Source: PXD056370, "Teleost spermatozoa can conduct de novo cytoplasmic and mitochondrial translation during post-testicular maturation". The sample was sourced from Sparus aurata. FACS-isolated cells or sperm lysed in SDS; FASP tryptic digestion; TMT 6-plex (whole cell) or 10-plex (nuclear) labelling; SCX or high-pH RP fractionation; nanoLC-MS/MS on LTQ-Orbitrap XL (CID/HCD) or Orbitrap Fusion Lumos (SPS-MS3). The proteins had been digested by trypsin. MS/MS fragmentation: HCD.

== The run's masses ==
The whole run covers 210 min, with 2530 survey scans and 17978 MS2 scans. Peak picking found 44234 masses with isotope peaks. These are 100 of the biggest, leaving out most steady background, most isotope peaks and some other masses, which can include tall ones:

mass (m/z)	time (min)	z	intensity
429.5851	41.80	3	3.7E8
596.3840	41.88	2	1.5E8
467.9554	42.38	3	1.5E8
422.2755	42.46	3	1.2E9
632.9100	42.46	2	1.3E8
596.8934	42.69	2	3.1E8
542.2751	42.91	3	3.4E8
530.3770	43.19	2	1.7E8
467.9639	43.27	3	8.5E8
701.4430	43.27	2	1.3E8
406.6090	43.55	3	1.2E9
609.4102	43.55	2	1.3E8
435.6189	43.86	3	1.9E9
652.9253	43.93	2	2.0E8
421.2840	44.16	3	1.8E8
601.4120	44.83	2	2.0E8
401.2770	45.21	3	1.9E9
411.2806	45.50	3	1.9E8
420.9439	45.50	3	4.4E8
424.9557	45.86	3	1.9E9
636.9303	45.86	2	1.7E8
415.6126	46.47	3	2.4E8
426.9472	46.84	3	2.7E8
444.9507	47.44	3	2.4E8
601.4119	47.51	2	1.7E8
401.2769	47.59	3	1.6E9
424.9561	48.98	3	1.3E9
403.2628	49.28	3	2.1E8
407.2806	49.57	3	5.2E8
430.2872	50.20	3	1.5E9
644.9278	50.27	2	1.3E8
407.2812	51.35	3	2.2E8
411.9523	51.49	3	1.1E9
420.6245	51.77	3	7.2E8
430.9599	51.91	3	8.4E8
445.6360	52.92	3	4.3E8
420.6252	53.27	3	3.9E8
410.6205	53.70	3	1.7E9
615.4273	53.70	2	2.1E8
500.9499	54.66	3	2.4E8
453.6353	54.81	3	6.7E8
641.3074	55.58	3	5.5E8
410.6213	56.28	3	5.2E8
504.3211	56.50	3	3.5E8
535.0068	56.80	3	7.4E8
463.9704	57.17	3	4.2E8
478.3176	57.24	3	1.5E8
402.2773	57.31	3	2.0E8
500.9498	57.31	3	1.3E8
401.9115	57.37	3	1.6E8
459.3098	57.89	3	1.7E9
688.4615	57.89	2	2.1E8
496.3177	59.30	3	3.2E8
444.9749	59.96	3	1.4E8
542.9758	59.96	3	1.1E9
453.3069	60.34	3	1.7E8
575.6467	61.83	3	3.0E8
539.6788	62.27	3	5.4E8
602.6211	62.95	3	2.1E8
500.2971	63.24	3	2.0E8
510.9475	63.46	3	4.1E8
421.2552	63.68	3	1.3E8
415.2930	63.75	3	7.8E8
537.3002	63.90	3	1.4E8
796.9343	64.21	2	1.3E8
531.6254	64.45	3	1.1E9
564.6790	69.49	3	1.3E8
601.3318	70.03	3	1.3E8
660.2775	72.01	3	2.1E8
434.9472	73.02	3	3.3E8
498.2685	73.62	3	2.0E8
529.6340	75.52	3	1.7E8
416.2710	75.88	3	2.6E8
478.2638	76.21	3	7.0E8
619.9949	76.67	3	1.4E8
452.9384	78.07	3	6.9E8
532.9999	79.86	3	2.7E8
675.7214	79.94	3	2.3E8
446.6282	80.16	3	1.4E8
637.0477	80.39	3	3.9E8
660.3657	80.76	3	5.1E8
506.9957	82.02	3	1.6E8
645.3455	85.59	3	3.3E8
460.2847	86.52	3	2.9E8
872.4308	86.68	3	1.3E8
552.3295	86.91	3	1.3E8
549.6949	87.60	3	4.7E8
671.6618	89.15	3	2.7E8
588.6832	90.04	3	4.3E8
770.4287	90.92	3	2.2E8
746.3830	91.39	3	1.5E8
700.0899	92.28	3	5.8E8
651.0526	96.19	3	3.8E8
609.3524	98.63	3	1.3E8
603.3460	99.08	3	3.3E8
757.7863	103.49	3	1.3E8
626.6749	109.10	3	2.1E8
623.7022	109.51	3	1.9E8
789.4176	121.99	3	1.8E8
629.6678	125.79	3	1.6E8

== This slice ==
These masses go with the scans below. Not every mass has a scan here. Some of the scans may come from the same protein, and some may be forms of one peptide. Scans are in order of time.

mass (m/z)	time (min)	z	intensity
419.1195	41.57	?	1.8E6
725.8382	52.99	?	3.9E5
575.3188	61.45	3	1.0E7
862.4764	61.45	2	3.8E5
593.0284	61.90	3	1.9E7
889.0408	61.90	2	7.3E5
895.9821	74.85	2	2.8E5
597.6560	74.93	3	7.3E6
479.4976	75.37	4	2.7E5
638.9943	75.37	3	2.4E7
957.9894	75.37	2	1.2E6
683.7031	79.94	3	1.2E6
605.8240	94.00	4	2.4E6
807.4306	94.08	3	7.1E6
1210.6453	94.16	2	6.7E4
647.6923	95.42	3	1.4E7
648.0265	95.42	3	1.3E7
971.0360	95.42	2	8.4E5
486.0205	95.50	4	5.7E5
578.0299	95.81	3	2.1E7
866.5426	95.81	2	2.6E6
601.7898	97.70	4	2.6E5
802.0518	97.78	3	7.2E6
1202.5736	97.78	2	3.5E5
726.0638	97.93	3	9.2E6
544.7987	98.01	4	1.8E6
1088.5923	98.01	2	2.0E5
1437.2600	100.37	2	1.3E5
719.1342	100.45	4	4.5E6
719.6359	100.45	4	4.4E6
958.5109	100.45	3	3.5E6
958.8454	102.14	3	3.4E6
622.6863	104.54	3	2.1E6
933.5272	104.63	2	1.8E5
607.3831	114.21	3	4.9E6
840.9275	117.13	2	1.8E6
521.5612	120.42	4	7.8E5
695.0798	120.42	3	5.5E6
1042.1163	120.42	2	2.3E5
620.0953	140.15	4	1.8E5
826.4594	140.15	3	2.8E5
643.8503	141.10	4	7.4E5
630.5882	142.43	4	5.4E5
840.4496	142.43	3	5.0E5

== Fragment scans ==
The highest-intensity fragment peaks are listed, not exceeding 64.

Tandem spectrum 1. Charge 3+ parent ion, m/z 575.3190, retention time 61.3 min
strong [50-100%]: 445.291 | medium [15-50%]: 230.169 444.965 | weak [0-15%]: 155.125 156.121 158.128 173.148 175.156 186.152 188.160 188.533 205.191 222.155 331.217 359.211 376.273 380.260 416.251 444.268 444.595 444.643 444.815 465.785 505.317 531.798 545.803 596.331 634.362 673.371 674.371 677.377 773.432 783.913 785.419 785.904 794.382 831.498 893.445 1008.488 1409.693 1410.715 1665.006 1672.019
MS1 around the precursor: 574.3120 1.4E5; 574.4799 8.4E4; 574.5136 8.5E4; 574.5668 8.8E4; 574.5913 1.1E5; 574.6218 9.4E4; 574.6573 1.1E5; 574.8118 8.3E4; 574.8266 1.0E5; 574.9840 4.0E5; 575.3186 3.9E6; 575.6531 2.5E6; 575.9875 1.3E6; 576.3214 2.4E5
Best match: (+229.16)-EK(+229.16)DVC(+57.02)EEK(+229.16), high, 99%
Protein: Dynein, axonemal, intermediate chain 2b (dnai2b, A0A671WXN0)
What each peak is:
230.17 cleaved tag
331.22 a1
359.21 b1
376.27 y1
416.25 b3(2+)
465.79 b4(2+)
505.32 y2
545.80 b5(2+)
634.36 y3
674.37 y7-18(2+)
794.38 y4
831.50 b3
893.45 y5
1008.49 y6

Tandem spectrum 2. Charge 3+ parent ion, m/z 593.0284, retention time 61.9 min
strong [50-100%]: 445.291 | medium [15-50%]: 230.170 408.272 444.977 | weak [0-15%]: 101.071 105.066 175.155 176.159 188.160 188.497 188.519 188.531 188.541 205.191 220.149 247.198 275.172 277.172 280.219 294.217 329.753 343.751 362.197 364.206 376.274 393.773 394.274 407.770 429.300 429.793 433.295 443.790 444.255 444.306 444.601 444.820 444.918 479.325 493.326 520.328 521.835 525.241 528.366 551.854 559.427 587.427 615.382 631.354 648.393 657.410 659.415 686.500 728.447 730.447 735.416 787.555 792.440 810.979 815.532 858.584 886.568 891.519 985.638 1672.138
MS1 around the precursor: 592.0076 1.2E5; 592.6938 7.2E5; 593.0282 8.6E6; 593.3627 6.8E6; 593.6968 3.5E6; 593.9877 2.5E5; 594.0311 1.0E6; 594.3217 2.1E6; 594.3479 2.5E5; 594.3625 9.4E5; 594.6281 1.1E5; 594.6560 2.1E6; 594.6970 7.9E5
Best match: (+229.16)-K(+229.16)VEAVGSQSGK(+229.16), high, 99%
Protein: Peptidyl-prolyl cis-trans isomerase (LOC115592636, A0A671YKH6)
What each peak is:
101.07 immonium Q
230.17 cleaved tag
294.22 b1(2+)
343.75 b2(2+)
376.27 y1
408.27 b3(2+)
433.30 y2
443.79 b4(2+)
493.33 b5(2+)
520.33 y3
521.84 b6(2+)
559.43 a1
587.43 b1
631.35 y4-17
648.39 y4
686.50 b2
735.42 y5
792.44 y6
815.53 b3
858.58 a4
886.57 b4
985.64 b5

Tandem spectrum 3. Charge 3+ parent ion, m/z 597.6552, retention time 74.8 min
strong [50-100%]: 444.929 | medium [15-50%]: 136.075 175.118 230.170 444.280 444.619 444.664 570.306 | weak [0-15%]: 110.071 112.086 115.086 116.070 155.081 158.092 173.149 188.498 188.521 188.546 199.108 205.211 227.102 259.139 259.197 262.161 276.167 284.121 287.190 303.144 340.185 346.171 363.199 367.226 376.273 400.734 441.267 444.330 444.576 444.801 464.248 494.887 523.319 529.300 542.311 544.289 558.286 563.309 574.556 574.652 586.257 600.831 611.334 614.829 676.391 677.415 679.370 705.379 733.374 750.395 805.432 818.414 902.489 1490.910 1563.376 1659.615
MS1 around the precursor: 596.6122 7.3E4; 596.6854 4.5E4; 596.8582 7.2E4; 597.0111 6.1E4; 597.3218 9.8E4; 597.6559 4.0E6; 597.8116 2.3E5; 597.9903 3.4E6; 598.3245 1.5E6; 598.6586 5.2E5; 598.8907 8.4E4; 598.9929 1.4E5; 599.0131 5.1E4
Best match: (+229.16)-GPGEYRPELVTSTR, high, 99%
Protein: Tripartite motif containing 35-30 (cimap1b, A0A671YE86)
What each peak is:
112.09 immonium R-17
136.08 immonium Y
158.09 y1-17
175.12 y1
230.17 cleaved tag
259.14 y2-17
259.20 a1
276.17 y2
284.12 internal PGE
287.19 b1
340.19 internal PEL
346.17 y3-17
363.20 y3
441.27 b3
464.25 y4
542.31 a4
558.29 b8(2+)
563.31 y5
570.31 b4
611.33 y10(2+)
614.83 b9(2+)
676.39 y6
705.38 a5
733.37 b5
805.43 y7
902.49 y8

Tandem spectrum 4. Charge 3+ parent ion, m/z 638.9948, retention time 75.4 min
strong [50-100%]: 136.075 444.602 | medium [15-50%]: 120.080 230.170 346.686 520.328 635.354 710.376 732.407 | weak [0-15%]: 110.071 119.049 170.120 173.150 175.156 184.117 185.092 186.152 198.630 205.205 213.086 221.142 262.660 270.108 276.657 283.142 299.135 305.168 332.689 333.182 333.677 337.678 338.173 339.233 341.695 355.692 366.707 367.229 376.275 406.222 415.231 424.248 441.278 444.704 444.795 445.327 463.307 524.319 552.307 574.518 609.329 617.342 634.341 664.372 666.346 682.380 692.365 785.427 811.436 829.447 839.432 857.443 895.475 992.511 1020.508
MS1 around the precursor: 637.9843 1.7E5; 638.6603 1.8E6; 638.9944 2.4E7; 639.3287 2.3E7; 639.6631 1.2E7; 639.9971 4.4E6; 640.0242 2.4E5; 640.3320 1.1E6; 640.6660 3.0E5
Best match: (+229.16)-HGQGTFYYPDGSK(+229.16), high, 99%
Protein: Radial spoke head 1 homolog (RSPH1, A0A671VCC6)
What each peak is:
110.07 immonium H
120.08 immonium F
136.08 immonium Y
184.12 b1(2+)
185.09 internal PD-28
213.09 internal PD
230.17 cleaved tag
270.11 internal PDG
276.66 b3(2+)
305.17 b4(2+)
339.23 a1
346.69 b5-18(2+)
355.69 b5(2+)
366.71 y5(2+)
367.23 b1
376.28 y1
424.25 b2
463.31 y2
520.33 y3
552.31 b3
609.33 b4
617.34 y4-18
635.35 y4
682.38 a5
692.37 b5-18
710.38 b5
732.41 y5
829.45 a6
839.43 b6-18
857.44 b6
895.48 y6
992.51 a7
1020.51 b7

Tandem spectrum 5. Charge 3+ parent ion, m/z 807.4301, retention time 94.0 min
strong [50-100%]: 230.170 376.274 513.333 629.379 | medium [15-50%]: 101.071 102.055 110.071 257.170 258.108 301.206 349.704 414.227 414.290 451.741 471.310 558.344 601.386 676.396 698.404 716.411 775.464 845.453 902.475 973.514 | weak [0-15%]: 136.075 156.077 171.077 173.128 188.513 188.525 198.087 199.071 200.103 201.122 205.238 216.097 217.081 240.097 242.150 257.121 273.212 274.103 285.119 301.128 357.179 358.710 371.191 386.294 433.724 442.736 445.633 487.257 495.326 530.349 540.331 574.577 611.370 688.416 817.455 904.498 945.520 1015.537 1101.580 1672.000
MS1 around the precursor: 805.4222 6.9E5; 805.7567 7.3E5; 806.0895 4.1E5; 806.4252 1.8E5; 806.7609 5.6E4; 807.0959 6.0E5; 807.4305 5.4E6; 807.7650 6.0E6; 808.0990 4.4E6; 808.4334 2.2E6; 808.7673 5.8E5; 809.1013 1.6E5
Best match: (+229.16)-AIGSASEGAQSSLQEVYHK(+229.16), high, 99%
Protein: Proteasome subunit alpha type (PSMA5, A0A2R2YUM3)
What each peak is:
101.07 immonium Q
102.06 immonium E
110.07 immonium H
136.08 immonium Y
173.13 internal SL-28
198.09 internal QS-18
199.07 internal SE-18
200.10 internal AQ
201.12 internal SL
216.10 internal QS
217.08 internal SE
230.17 cleaved tag
240.10 internal QE-18
242.15 internal LQ
257.12 internal GAQ
257.17 y2(2+)
258.11 internal QE
273.21 a1
274.10 internal SEG
301.13 internal YH
301.21 b1
357.18 internal QEV
371.19 internal LQE
376.27 y1
386.29 a2
414.29 b2
471.31 b3
495.33 y2-18
513.33 y2
530.35 a4
540.33 b4-18
558.34 b4
601.39 a5
611.37 b5-18
629.38 b5
676.40 y3
688.42 a6
698.40 b6-18
716.41 b6
775.46 y4
817.46 a7
845.45 b7
902.48 b8
904.50 y5
945.52 a9
973.51 b9
1015.54 y6-17
1101.58 b10

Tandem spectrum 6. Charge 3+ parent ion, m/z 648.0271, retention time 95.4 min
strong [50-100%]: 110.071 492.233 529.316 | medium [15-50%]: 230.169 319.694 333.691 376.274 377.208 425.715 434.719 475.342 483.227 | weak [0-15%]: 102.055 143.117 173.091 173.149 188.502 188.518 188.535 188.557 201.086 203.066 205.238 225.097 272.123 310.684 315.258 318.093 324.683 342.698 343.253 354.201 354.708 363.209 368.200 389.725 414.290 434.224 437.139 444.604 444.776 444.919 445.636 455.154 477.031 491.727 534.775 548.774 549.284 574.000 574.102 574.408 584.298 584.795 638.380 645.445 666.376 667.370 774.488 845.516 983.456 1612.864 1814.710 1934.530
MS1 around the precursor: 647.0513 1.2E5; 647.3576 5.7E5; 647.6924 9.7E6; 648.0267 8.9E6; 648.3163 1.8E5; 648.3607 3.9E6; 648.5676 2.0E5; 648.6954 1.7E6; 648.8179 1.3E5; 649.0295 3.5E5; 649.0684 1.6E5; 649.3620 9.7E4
Best match: none found
Several fragments fit a peptide of similar m/z: (+229.16)-LADHSDDLAEAVVK(+229.16), 3+, precursor 647.69. Ions: y1 376.27, b2 414.29, y2 475.34, b3 529.32, y3 574.41, y4 645.45, b4 666.38, y5 774.49, b7 983.46

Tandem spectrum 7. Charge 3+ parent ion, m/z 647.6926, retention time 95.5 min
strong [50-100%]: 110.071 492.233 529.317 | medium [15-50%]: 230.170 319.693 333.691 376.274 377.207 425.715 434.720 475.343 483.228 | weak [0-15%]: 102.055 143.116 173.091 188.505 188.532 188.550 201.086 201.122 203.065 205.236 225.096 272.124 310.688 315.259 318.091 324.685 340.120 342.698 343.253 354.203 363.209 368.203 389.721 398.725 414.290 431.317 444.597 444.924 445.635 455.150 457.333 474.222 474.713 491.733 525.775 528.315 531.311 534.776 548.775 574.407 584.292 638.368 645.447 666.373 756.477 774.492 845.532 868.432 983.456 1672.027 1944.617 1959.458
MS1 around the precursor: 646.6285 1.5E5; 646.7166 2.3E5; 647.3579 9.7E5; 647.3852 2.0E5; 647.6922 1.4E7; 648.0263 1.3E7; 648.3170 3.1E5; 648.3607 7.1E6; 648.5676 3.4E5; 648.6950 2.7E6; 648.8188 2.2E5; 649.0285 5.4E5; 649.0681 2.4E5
Best match: (+229.16)-LADHSDDLAEAVVK(+229.16), high, 99%
Protein: Sperm-associated antigen 6 (SPAG6, A0A671WBP1)
What each peak is:
102.06 immonium E
110.07 immonium H
173.09 internal AE-28
201.09 internal AE
203.07 internal SD
225.10 internal HS
230.17 cleaved tag
272.12 internal AEA
315.26 a1
318.09 internal SDD
324.69 b4-18(2+)
333.69 b4(2+)
340.12 internal DHS
343.25 b1
368.20 b5-18(2+)
376.27 y1
377.21 b5(2+)
414.29 b2
425.72 b6-18(2+)
434.72 b6(2+)
455.15 internal DHSD
457.33 y2-18
475.34 y2
483.23 b7-18(2+)
492.23 b7(2+)
528.32 y8-18(2+)
529.32 b3
548.78 b8(2+)
574.41 y3
584.29 b9(2+)
645.45 y4
666.37 b4
756.48 y5-18
774.49 y5
845.53 y6
868.43 b6
983.46 b7

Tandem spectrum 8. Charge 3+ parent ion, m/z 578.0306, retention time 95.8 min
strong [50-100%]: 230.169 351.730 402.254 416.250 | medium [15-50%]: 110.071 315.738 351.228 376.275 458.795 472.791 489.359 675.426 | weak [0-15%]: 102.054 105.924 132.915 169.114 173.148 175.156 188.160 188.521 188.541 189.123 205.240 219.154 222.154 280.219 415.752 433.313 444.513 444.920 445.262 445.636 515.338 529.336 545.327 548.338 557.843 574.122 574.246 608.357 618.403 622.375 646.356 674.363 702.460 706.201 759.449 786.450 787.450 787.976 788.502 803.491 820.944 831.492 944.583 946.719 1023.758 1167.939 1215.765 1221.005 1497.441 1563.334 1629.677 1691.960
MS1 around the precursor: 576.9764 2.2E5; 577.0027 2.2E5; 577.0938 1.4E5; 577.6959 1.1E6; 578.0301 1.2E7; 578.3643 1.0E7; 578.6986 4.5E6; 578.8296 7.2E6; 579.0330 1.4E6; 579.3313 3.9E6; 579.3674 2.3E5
Best match: (+229.16)-K(+229.16)DELIGEIK(+229.16), high, 99%
Protein: D-3-phosphoglycerate dehydrogenase (PHGDH, A0A671YUI3)
What each peak is:
102.05 immonium E
230.17 cleaved tag
351.73 b2(2+)
376.28 y1
416.25 b3(2+)
472.79 b4(2+)
489.36 y2
529.34 b5(2+)
557.84 b6(2+)
618.40 y3
622.38 b7(2+)
675.43 y4
702.46 b2
788.50 y5
803.49 a3
831.49 b3
944.58 b4

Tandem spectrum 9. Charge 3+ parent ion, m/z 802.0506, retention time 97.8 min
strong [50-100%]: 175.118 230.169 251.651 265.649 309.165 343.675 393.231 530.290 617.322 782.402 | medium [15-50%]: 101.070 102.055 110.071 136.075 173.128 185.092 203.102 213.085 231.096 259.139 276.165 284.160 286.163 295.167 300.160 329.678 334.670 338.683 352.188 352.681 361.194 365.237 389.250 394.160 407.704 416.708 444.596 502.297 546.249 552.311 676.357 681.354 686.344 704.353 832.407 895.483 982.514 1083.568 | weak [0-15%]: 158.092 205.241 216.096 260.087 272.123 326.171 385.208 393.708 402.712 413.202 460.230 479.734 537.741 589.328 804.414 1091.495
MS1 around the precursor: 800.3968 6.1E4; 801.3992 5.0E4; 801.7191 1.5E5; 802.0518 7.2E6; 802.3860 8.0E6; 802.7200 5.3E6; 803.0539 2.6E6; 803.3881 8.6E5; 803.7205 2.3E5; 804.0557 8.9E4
Best match: (+229.16)-YHSSQSGDETTSLTEYLTR, high, 99%
Protein: Heat shock protein 90, alpha (cytosolic), class B member 1 (HSP90AB1, A0A671UEE4)
What each peak is:
101.07 immonium Q
102.06 immonium E
110.07 immonium H
136.08 immonium Y
158.09 y1-17
175.12 y1
185.09 internal TT-18
203.10 internal TT
213.09 internal ET-18
216.10 internal SQ
230.17 cleaved tag
231.10 internal ET
259.14 y2-17
260.09 internal SGD
265.65 b2(2+)
276.17 y2
300.16 b3-18(2+)
309.17 b3(2+)
343.68 b4-18(2+)
352.68 b4(2+)
365.24 a1
389.25 y3
393.23 b1
394.16 internal TEY
407.70 b5-18(2+)
416.71 b5(2+)
460.23 b6(2+)
479.73 b7-18(2+)
502.30 a2
530.29 b2
537.74 b8-17(2+)
546.25 b8(2+)
552.31 y4
589.33 a3
617.32 b3
676.36 a4
681.35 y5
686.34 b4-18
704.35 b4
782.40 y6
804.41 a5
832.41 b5
895.48 y7
982.51 y8
1083.57 y9
1091.50 b8

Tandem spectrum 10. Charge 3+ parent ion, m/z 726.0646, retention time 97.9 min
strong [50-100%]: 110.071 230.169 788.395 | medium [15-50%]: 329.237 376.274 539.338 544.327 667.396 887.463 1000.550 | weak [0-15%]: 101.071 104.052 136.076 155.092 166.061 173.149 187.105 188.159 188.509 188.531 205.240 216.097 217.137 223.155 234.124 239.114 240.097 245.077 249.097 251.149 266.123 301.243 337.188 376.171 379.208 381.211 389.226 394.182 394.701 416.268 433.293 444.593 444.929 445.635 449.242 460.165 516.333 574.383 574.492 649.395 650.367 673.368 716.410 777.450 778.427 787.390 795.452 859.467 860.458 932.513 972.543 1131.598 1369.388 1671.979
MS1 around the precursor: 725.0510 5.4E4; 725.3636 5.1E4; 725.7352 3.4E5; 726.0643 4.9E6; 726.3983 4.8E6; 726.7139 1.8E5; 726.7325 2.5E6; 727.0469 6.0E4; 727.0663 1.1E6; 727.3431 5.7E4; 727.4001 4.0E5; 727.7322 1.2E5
Best match: (+229.16)-VSQEDVLMLHQQYK(+229.16), high, 99%
Protein: Proteasome subunit beta (PSMB5, A0A671X116)
What each peak is:
101.07 immonium Q
104.05 immonium M
110.07 immonium H
136.08 immonium Y
216.10 internal SQ
223.16 internal LH-28
230.17 cleaved tag
245.08 internal ED
251.15 internal LH
266.12 internal HQ
301.24 a1
329.24 b1
376.27 y1
379.21 internal LHQ
394.18 internal HQQ
416.27 b2
460.17 internal SQED
516.33 a3
539.34 y2
544.33 b3
650.37 y3-17
667.40 y3
673.37 b4
777.45 y4-18
778.43 y4-17
788.40 b5
795.45 y4
859.47 a6
860.46 a6 iso1
887.46 b6
932.51 y5
972.54 a7
1000.55 b7

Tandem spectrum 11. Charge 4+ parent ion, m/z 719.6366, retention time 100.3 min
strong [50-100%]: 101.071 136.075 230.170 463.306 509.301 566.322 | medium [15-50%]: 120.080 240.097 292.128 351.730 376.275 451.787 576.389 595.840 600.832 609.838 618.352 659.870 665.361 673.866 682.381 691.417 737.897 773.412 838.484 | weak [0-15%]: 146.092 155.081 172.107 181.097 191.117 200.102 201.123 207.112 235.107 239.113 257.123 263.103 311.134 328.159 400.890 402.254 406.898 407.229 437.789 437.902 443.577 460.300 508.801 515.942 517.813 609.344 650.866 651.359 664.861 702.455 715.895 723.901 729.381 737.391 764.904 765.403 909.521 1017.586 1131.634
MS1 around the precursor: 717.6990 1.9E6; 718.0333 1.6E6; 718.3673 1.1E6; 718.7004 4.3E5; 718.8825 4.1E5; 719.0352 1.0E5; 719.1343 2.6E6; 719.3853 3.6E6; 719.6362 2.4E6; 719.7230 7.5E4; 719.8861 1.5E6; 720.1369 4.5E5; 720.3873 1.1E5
Best match: (+229.16)-K(+229.16)DTVDNSQQAYQQAFDISK(+229.16) at M+2, high, 99%
Protein: Tyrosine 3-monooxygenase/tryptophan 5-monooxygenase activation protein beta (YWHAB, A0A671XKB9)
What each peak is:
101.07 immonium Q
120.08 immonium F
136.08 immonium Y
172.11 internal QA-28
200.10 internal QA
201.12 internal TV
207.11 internal AY-28
230.17 cleaved tag
235.11 internal AY
257.12 internal QQ
263.10 internal FD
292.13 internal YQ
328.16 internal QQA
351.73 b2(2+)
376.28 y1
402.25 b3(2+)
451.79 b4(2+)
463.31 y2
509.30 b5(2+)
566.32 b6(2+)
576.39 y3
600.83 b7-18(2+)
609.84 b7(2+)
665.36 b8-17(2+)
673.87 b8(2+)
691.42 y4
702.46 b2
729.38 b9-17(2+)
737.90 b9(2+)
764.90 b10-17(2+)
765.40 b10-17(2+) iso1
773.41 b10(2+)
838.48 y5
909.52 y6
1017.59 b5
1131.63 b6

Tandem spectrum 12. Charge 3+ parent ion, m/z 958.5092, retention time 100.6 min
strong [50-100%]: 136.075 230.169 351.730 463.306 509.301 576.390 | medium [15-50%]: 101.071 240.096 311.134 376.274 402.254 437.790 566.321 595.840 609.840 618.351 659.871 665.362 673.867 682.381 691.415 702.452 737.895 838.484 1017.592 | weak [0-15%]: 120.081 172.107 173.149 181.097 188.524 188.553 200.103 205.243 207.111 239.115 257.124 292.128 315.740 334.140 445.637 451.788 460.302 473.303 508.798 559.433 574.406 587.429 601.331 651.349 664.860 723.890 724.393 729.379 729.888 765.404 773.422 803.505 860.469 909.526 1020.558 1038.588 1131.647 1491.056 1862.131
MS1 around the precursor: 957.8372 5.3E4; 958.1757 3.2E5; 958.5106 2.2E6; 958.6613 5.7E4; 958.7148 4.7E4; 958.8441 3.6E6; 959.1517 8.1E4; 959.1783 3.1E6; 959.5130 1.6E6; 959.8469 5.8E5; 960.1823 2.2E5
Best match: (+229.16)-K(+229.16)DTVDNSQQAYQQAFDISK(+229.16), high, 99%
Protein: Tyrosine 3-monooxygenase/tryptophan 5-monooxygenase activation protein beta (YWHAB, A0A671XKB9)
What each peak is:
101.07 immonium Q
120.08 immonium F
136.08 immonium Y
172.11 internal QA-28
200.10 internal QA
230.17 cleaved tag
257.12 internal QQ
292.13 internal YQ
334.14 internal AFD
351.73 b2(2+)
376.27 y1
402.25 b3(2+)
451.79 b4(2+)
463.31 y2
509.30 b5(2+)
559.43 a1
566.32 b6(2+)
576.39 y3
587.43 b1
601.33 b7-17(2+)
609.84 b7(2+)
664.86 y9(2+)
665.36 y9(2+) iso1
673.87 b8(2+)
691.42 y4
702.45 b2
729.38 b9-17(2+)
729.89 b9-17(2+) iso1
737.90 b9(2+)
773.42 b10(2+)
803.51 b3
838.48 y5
909.53 y6
1017.59 b5
1020.56 y7-17
1131.65 b6

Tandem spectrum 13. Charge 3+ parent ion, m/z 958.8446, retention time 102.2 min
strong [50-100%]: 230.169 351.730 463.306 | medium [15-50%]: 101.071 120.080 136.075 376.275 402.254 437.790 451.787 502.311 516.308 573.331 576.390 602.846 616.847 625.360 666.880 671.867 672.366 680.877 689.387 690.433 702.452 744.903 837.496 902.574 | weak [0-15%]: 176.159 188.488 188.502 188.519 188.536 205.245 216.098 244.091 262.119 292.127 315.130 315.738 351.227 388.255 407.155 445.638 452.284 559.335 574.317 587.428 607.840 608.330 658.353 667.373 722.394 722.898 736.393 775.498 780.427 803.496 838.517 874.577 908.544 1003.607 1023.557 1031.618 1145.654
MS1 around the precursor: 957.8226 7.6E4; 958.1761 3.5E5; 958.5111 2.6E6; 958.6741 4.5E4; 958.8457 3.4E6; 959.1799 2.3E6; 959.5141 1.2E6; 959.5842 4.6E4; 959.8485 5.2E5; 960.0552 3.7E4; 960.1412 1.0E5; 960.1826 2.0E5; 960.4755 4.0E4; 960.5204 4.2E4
Best match: (+229.16)-K(+229.16)DTVENSQQAYQDAFNISK(+229.16) at M+1, high, 99%
Protein: Tyrosine 3-monooxygenase/tryptophan 5-monooxygenase activation protein beta (YWHAB, A0A671UQC4)
What each peak is:
101.07 immonium Q
120.08 immonium F
136.08 immonium Y
216.10 internal SQ
230.17 cleaved tag
244.09 internal EN
262.12 internal FN
292.13 internal YQ
315.13 internal QDA
351.73 b2(2+)
376.28 y1
402.25 b3(2+)
407.16 internal YQD
451.79 b4(2+)
452.28 b4(2+) iso1
463.31 y2
516.31 b5(2+)
573.33 b6(2+)
576.39 y3
587.43 b1
607.84 b7-18(2+)
608.33 b7-17(2+)
616.85 b7(2+)
671.87 b8-18(2+)
672.37 b8-17(2+)
680.88 b8(2+)
690.43 y4
702.45 b2
736.39 b9-17(2+)
744.90 b9(2+)
775.50 a3
780.43 b10(2+)
803.50 b3
837.50 y5
874.58 a4
902.57 b4
908.54 y6
1003.61 a5
1023.56 y7
1031.62 b5
1145.65 b6

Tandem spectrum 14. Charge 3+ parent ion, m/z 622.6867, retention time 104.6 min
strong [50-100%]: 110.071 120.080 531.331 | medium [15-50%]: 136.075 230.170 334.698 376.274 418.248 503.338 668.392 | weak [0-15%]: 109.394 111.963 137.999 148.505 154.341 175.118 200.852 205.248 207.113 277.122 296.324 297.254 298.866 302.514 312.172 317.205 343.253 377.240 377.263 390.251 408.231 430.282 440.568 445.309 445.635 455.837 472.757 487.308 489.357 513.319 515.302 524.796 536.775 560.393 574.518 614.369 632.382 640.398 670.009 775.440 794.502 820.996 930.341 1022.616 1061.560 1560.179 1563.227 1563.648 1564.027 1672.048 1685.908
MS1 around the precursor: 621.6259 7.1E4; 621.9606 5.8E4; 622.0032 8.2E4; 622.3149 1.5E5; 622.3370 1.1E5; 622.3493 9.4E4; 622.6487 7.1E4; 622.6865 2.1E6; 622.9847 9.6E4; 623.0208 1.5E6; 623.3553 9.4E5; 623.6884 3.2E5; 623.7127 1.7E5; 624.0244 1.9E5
Best match: (+229.16)-STLHFEQSFALK(+229.16), high, 98%
Protein: Cilia and flagella associated protein 161 (cfap161, A0A671VT90)
What each peak is:
110.07 immonium H
120.08 immonium F
230.17 cleaved tag
317.21 b1
334.70 b4(2+)
376.27 y1
390.25 a2
408.23 b5(2+)
418.25 b2
472.76 b6(2+)
489.36 y2
503.34 a3
513.32 b3-18
531.33 b3
536.78 b7(2+)
560.39 y3
640.40 a4
668.39 b4
775.44 y11(2+)
794.50 y5

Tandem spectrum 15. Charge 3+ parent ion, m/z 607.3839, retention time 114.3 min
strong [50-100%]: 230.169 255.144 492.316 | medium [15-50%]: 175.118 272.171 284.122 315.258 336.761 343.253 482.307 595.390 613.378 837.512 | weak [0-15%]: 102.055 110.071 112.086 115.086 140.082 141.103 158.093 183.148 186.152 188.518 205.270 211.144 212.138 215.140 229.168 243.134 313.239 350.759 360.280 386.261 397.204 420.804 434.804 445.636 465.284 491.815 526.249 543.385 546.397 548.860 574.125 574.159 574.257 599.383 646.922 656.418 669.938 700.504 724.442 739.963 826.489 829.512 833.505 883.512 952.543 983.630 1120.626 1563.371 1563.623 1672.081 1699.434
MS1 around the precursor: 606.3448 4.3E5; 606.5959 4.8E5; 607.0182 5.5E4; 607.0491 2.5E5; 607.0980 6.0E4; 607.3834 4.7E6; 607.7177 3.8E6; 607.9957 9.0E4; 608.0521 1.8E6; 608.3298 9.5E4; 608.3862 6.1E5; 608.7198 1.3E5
Best match: (+229.16)-LK(+229.16)PADLEIPIPR, high, 99%
Protein: Zgc:153738 (IQCA1, A0A671YWD1)
What each peak is:
102.06 immonium E
112.09 immonium R-17
158.09 y1-17
175.12 y1
183.15 internal IP-28
211.14 internal IP
215.14 internal LE-28
230.17 cleaved tag
243.13 internal LE
255.14 y2-17
272.17 y2
284.12 internal PAD
315.26 a1
343.25 b1
350.76 b2(2+)
397.20 internal PADL
434.80 b4(2+)
465.28 y4-17
482.31 y4
492.32 b5(2+)
526.25 internal PADLE
548.86 b6(2+)
595.39 y5
613.38 b7(2+)
700.50 b2
724.44 y6
837.51 y7
952.54 y8
983.63 b5
1120.63 y10

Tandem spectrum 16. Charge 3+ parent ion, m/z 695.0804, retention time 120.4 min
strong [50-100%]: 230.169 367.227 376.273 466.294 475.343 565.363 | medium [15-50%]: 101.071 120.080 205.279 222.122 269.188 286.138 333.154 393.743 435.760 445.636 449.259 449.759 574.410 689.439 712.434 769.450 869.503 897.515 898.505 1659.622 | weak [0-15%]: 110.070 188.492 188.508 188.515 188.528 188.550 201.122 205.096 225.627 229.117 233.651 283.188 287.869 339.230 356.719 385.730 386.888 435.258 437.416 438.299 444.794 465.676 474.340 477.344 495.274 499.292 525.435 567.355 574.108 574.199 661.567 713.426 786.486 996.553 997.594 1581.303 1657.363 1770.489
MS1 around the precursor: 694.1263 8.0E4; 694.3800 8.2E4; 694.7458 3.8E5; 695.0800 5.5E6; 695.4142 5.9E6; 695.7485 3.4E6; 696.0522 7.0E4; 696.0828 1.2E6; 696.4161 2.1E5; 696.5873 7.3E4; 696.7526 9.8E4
Best match: (+229.16)-HVVFGQVVEGLDVVK(+229.16), high, 99%
Protein: Peptidyl-prolyl cis-trans isomerase (LOC115592636, A0A671YKH6)
What each peak is:
101.07 immonium Q
110.07 immonium H
120.08 immonium F
201.12 internal VE-28
205.10 internal FG
229.12 internal VE
230.17 cleaved tag
233.65 b2(2+)
283.19 b3(2+)
286.14 internal VEG
333.15 internal FGQ
339.23 a1
356.72 b4(2+)
367.23 b1
376.27 y1
438.30 a2
449.26 b6(2+)
466.29 b2
475.34 y2
565.36 b3
574.41 y3
689.44 y4
712.43 b4
713.43 b4 iso1
769.45 b5
897.52 b6
898.51 b6 iso1

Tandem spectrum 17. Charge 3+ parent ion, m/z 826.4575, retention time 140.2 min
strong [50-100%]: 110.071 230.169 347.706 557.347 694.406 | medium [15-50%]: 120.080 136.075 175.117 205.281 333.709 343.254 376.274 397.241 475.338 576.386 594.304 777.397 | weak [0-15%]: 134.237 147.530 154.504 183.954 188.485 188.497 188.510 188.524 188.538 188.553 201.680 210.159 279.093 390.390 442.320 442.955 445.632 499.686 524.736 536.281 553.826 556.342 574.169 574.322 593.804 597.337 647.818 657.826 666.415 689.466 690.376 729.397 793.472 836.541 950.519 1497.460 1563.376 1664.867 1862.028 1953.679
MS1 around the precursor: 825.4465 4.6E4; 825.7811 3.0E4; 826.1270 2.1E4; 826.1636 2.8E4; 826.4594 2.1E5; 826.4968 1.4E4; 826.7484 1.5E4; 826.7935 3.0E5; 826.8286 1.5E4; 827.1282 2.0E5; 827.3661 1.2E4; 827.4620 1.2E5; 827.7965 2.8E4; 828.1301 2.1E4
Best match: (+229.16)-LVDHVYDDQVIDFLTVK(+229.16), high, 99%
Protein: Dolichyl-diphosphooligosaccharide--protein glycosyltransferase subunit 1 (RPN1, A0A671VF76)
What each peak is:
110.07 immonium H
120.08 immonium F
136.08 immonium Y
230.17 cleaved tag
279.09 internal YD
343.25 b1
347.71 b4(2+)
376.27 y1
397.24 b5(2+)
442.32 b2
475.34 y2
536.28 b7(2+)
557.35 b3
576.39 y3
593.80 b8(2+)
594.30 b8(2+) iso1
657.83 b9(2+)
666.42 a4
689.47 y4
694.41 b4
793.47 b5
836.54 y5

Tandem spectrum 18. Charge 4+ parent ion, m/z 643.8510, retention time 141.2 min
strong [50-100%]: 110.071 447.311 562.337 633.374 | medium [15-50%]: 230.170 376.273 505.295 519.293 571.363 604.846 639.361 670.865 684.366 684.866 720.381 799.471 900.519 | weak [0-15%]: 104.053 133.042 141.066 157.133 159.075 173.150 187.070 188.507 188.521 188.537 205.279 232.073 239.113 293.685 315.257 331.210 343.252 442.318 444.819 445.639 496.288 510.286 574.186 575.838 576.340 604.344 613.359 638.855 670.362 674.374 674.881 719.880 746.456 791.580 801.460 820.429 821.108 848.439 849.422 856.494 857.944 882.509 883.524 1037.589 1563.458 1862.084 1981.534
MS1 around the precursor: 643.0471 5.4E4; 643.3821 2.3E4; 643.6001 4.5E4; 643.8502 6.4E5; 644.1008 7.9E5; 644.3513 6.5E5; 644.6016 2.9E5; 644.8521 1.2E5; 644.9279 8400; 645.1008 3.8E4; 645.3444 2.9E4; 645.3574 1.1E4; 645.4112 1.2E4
Best match: (+229.16)-IVEIDTHIGC(+57.02)AMSGLIADAK(+229.16), high, 99%
Protein: Proteasome subunit alpha type (PSMA5, A0A2R2YUM3)
What each peak is:
104.05 immonium M
110.07 immonium H
133.04 immonium C(cam)
159.08 internal AD-28
187.07 internal AD
230.17 cleaved tag
232.07 internal C(+57.02)A
239.11 internal TH
315.26 a1
343.25 b1
376.27 y1
442.32 b2
447.31 y2
510.29 b7-18(2+)
519.29 b7(2+)
562.34 y3
571.36 b3
575.84 b8(2+)
576.34 b8(2+) iso1
604.34 b9(2+)
633.37 y4
684.37 b10(2+)
684.87 b10(2+) iso1
719.88 b11(2+)
746.46 y5
799.47 b5
882.51 b6-18
883.52 b6-18 iso1
900.52 b6
1037.59 b7

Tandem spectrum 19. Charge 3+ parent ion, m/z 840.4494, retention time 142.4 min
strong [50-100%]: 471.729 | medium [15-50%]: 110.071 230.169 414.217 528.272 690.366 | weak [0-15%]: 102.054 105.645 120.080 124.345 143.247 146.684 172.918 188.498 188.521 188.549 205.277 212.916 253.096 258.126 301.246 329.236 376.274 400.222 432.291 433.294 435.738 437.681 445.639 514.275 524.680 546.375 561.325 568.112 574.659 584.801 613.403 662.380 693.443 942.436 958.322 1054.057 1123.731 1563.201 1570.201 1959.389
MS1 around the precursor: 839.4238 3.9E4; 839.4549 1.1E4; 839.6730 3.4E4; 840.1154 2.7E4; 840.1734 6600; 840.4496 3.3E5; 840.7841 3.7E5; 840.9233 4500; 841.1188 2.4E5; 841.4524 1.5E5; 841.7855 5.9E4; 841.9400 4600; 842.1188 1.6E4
Best match: (+229.16)-VMTEHDLLAVAC(+57.02)EQFLGK(+229.16), high, 99%
Protein: Flotillin (FLOT2, A0A671UHA0)
What each peak is:
102.05 immonium E
110.07 immonium H
120.08 immonium F
230.17 cleaved tag
253.10 internal HD
301.25 a1
329.24 b1
376.27 y1
414.22 b5(2+)
432.29 a2
433.29 y2
471.73 b6(2+)
528.27 b7(2+)
546.38 y3
561.33 b3
584.80 b8(2+)
662.38 a4
690.37 b4
693.44 y4
942.44 b6

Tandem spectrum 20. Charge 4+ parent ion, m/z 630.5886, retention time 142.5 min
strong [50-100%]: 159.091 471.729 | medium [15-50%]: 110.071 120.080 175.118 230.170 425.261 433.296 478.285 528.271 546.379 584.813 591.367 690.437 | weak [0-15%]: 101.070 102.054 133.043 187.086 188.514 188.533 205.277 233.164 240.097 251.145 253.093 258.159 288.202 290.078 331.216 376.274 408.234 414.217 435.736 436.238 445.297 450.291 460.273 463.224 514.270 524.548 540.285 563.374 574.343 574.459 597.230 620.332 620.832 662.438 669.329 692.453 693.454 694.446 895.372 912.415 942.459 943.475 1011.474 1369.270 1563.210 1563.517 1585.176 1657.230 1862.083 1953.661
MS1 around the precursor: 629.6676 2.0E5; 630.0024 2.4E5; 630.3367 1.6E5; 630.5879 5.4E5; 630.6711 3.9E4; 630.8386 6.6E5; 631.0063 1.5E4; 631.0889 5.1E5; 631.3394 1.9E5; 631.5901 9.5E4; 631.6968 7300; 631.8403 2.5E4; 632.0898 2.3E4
Same neutral mass as scan 19, in a different charge state and at about the same time. Shared peaks include that scan's b5(2+), b6(2+), b7(2+), b8(2+), y1, y2, y3 and y4.
Best match: (+229.16)-VMTEHDLLAVAC(+57.02)EQFLGK(+229.16), high, 99%
Protein: Flotillin (FLOT2, A0A671UHA0)
What each peak is:
101.07 immonium Q
102.05 immonium E
110.07 immonium H
120.08 immonium F
133.04 immonium C(cam)
230.17 cleaved tag
253.09 internal HD
290.08 internal C(+57.02)E
376.27 y1
414.22 b5(2+)
433.30 y2
460.27 b2
471.73 b6(2+)
528.27 b7(2+)
546.38 y3
584.81 b8(2+)
620.33 b9(2+)
620.83 b9(2+) iso1
693.45 y4
694.45 y4 iso1
942.46 b6
943.48 b6 iso1

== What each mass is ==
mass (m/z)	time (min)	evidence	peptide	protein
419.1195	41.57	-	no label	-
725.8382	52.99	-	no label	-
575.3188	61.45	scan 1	(+229.16)-EK(+229.16)DVC(+57.02)EEK(+229.16)	dnai2b
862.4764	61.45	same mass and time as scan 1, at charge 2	(+229.16)-EK(+229.16)DVC(+57.02)EEK(+229.16)	dnai2b
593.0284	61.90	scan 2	(+229.16)-K(+229.16)VEAVGSQSGK(+229.16)	Peptidyl-prolyl cis-trans isomerase (A0A671YKH6)
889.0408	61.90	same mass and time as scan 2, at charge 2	(+229.16)-K(+229.16)VEAVGSQSGK(+229.16)	Peptidyl-prolyl cis-trans isomerase (A0A671YKH6)
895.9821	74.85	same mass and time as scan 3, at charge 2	(+229.16)-GPGEYRPELVTSTR	cimap1b
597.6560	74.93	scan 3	(+229.16)-GPGEYRPELVTSTR	cimap1b
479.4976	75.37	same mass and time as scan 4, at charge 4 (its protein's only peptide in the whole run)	(+229.16)-HGQGTFYYPDGSK(+229.16)	RSPH1 (rests on one peptide)
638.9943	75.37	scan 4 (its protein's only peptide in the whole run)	(+229.16)-HGQGTFYYPDGSK(+229.16)	RSPH1 (rests on one peptide)
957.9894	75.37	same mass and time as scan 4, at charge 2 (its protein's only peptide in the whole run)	(+229.16)-HGQGTFYYPDGSK(+229.16)	RSPH1 (rests on one peptide)
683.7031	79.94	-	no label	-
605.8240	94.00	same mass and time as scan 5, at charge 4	(+229.16)-AIGSASEGAQSSLQEVYHK(+229.16)	PSMA5
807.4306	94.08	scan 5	(+229.16)-AIGSASEGAQSSLQEVYHK(+229.16)	PSMA5
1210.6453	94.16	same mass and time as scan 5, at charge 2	(+229.16)-AIGSASEGAQSSLQEVYHK(+229.16)	PSMA5
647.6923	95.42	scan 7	(+229.16)-LADHSDDLAEAVVK(+229.16)	SPAG6
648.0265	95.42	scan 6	no label	-
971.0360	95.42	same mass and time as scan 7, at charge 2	(+229.16)-LADHSDDLAEAVVK(+229.16)	SPAG6
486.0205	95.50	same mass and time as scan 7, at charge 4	(+229.16)-LADHSDDLAEAVVK(+229.16)	SPAG6
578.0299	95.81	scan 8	(+229.16)-K(+229.16)DELIGEIK(+229.16)	PHGDH
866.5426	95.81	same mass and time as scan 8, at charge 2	(+229.16)-K(+229.16)DELIGEIK(+229.16)	PHGDH
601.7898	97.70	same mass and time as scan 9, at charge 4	(+229.16)-YHSSQSGDETTSLTEYLTR	HSP90AB1
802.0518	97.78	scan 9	(+229.16)-YHSSQSGDETTSLTEYLTR	HSP90AB1
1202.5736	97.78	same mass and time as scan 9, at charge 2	(+229.16)-YHSSQSGDETTSLTEYLTR	HSP90AB1
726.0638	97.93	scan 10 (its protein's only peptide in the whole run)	(+229.16)-VSQEDVLMLHQQYK(+229.16)	PSMB5 (rests on one peptide)
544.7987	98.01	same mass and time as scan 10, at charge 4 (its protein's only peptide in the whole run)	(+229.16)-VSQEDVLMLHQQYK(+229.16)	PSMB5 (rests on one peptide)
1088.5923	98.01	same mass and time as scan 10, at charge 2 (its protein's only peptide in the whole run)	(+229.16)-VSQEDVLMLHQQYK(+229.16)	PSMB5 (rests on one peptide)
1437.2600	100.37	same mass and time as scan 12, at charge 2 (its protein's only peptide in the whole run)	(+229.16)-K(+229.16)DTVDNSQQAYQQAFDISK(+229.16)	YWHAB (rests on one peptide)
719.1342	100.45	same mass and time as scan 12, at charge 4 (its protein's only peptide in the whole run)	(+229.16)-K(+229.16)DTVDNSQQAYQQAFDISK(+229.16)	YWHAB (rests on one peptide)
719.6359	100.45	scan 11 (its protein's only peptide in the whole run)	(+229.16)-K(+229.16)DTVDNSQQAYQQAFDISK(+229.16) at M+2	YWHAB (rests on one peptide)
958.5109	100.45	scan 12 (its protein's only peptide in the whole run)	(+229.16)-K(+229.16)DTVDNSQQAYQQAFDISK(+229.16)	YWHAB (rests on one peptide)
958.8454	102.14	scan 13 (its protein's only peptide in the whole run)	(+229.16)-K(+229.16)DTVENSQQAYQDAFNISK(+229.16) at M+1	YWHAB (rests on one peptide)
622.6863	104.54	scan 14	(+229.16)-STLHFEQSFALK(+229.16)	cfap161
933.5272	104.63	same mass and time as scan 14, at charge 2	(+229.16)-STLHFEQSFALK(+229.16)	cfap161
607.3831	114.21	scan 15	(+229.16)-LK(+229.16)PADLEIPIPR	IQCA1
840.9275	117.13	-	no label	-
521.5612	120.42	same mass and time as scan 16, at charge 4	(+229.16)-HVVFGQVVEGLDVVK(+229.16)	Peptidyl-prolyl cis-trans isomerase (A0A671YKH6)
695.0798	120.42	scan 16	(+229.16)-HVVFGQVVEGLDVVK(+229.16)	Peptidyl-prolyl cis-trans isomerase (A0A671YKH6)
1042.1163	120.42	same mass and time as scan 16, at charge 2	(+229.16)-HVVFGQVVEGLDVVK(+229.16)	Peptidyl-prolyl cis-trans isomerase (A0A671YKH6)
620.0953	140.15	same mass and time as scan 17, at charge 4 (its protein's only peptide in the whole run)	(+229.16)-LVDHVYDDQVIDFLTVK(+229.16)	RPN1 (rests on one peptide)
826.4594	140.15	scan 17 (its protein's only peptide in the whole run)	(+229.16)-LVDHVYDDQVIDFLTVK(+229.16)	RPN1 (rests on one peptide)
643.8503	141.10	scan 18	(+229.16)-IVEIDTHIGC(+57.02)AMSGLIADAK(+229.16)	PSMA5
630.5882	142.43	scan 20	(+229.16)-VMTEHDLLAVAC(+57.02)EQFLGK(+229.16)	FLOT2
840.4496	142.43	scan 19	(+229.16)-VMTEHDLLAVAC(+57.02)EQFLGK(+229.16)	FLOT2

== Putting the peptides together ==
- Scans 2 and 16: 2 peptides of Peptidyl-prolyl cis-trans isomerase (LOC115592636, A0A671YKH6). These scans cover residues 126-151 of its 164 residues.
- Scans 5 and 18: 2 peptides of Proteasome subunit alpha type (PSMA5, A0A2R2YUM3). These scans cover residues 67-86 and 169-187 of its 241 residues.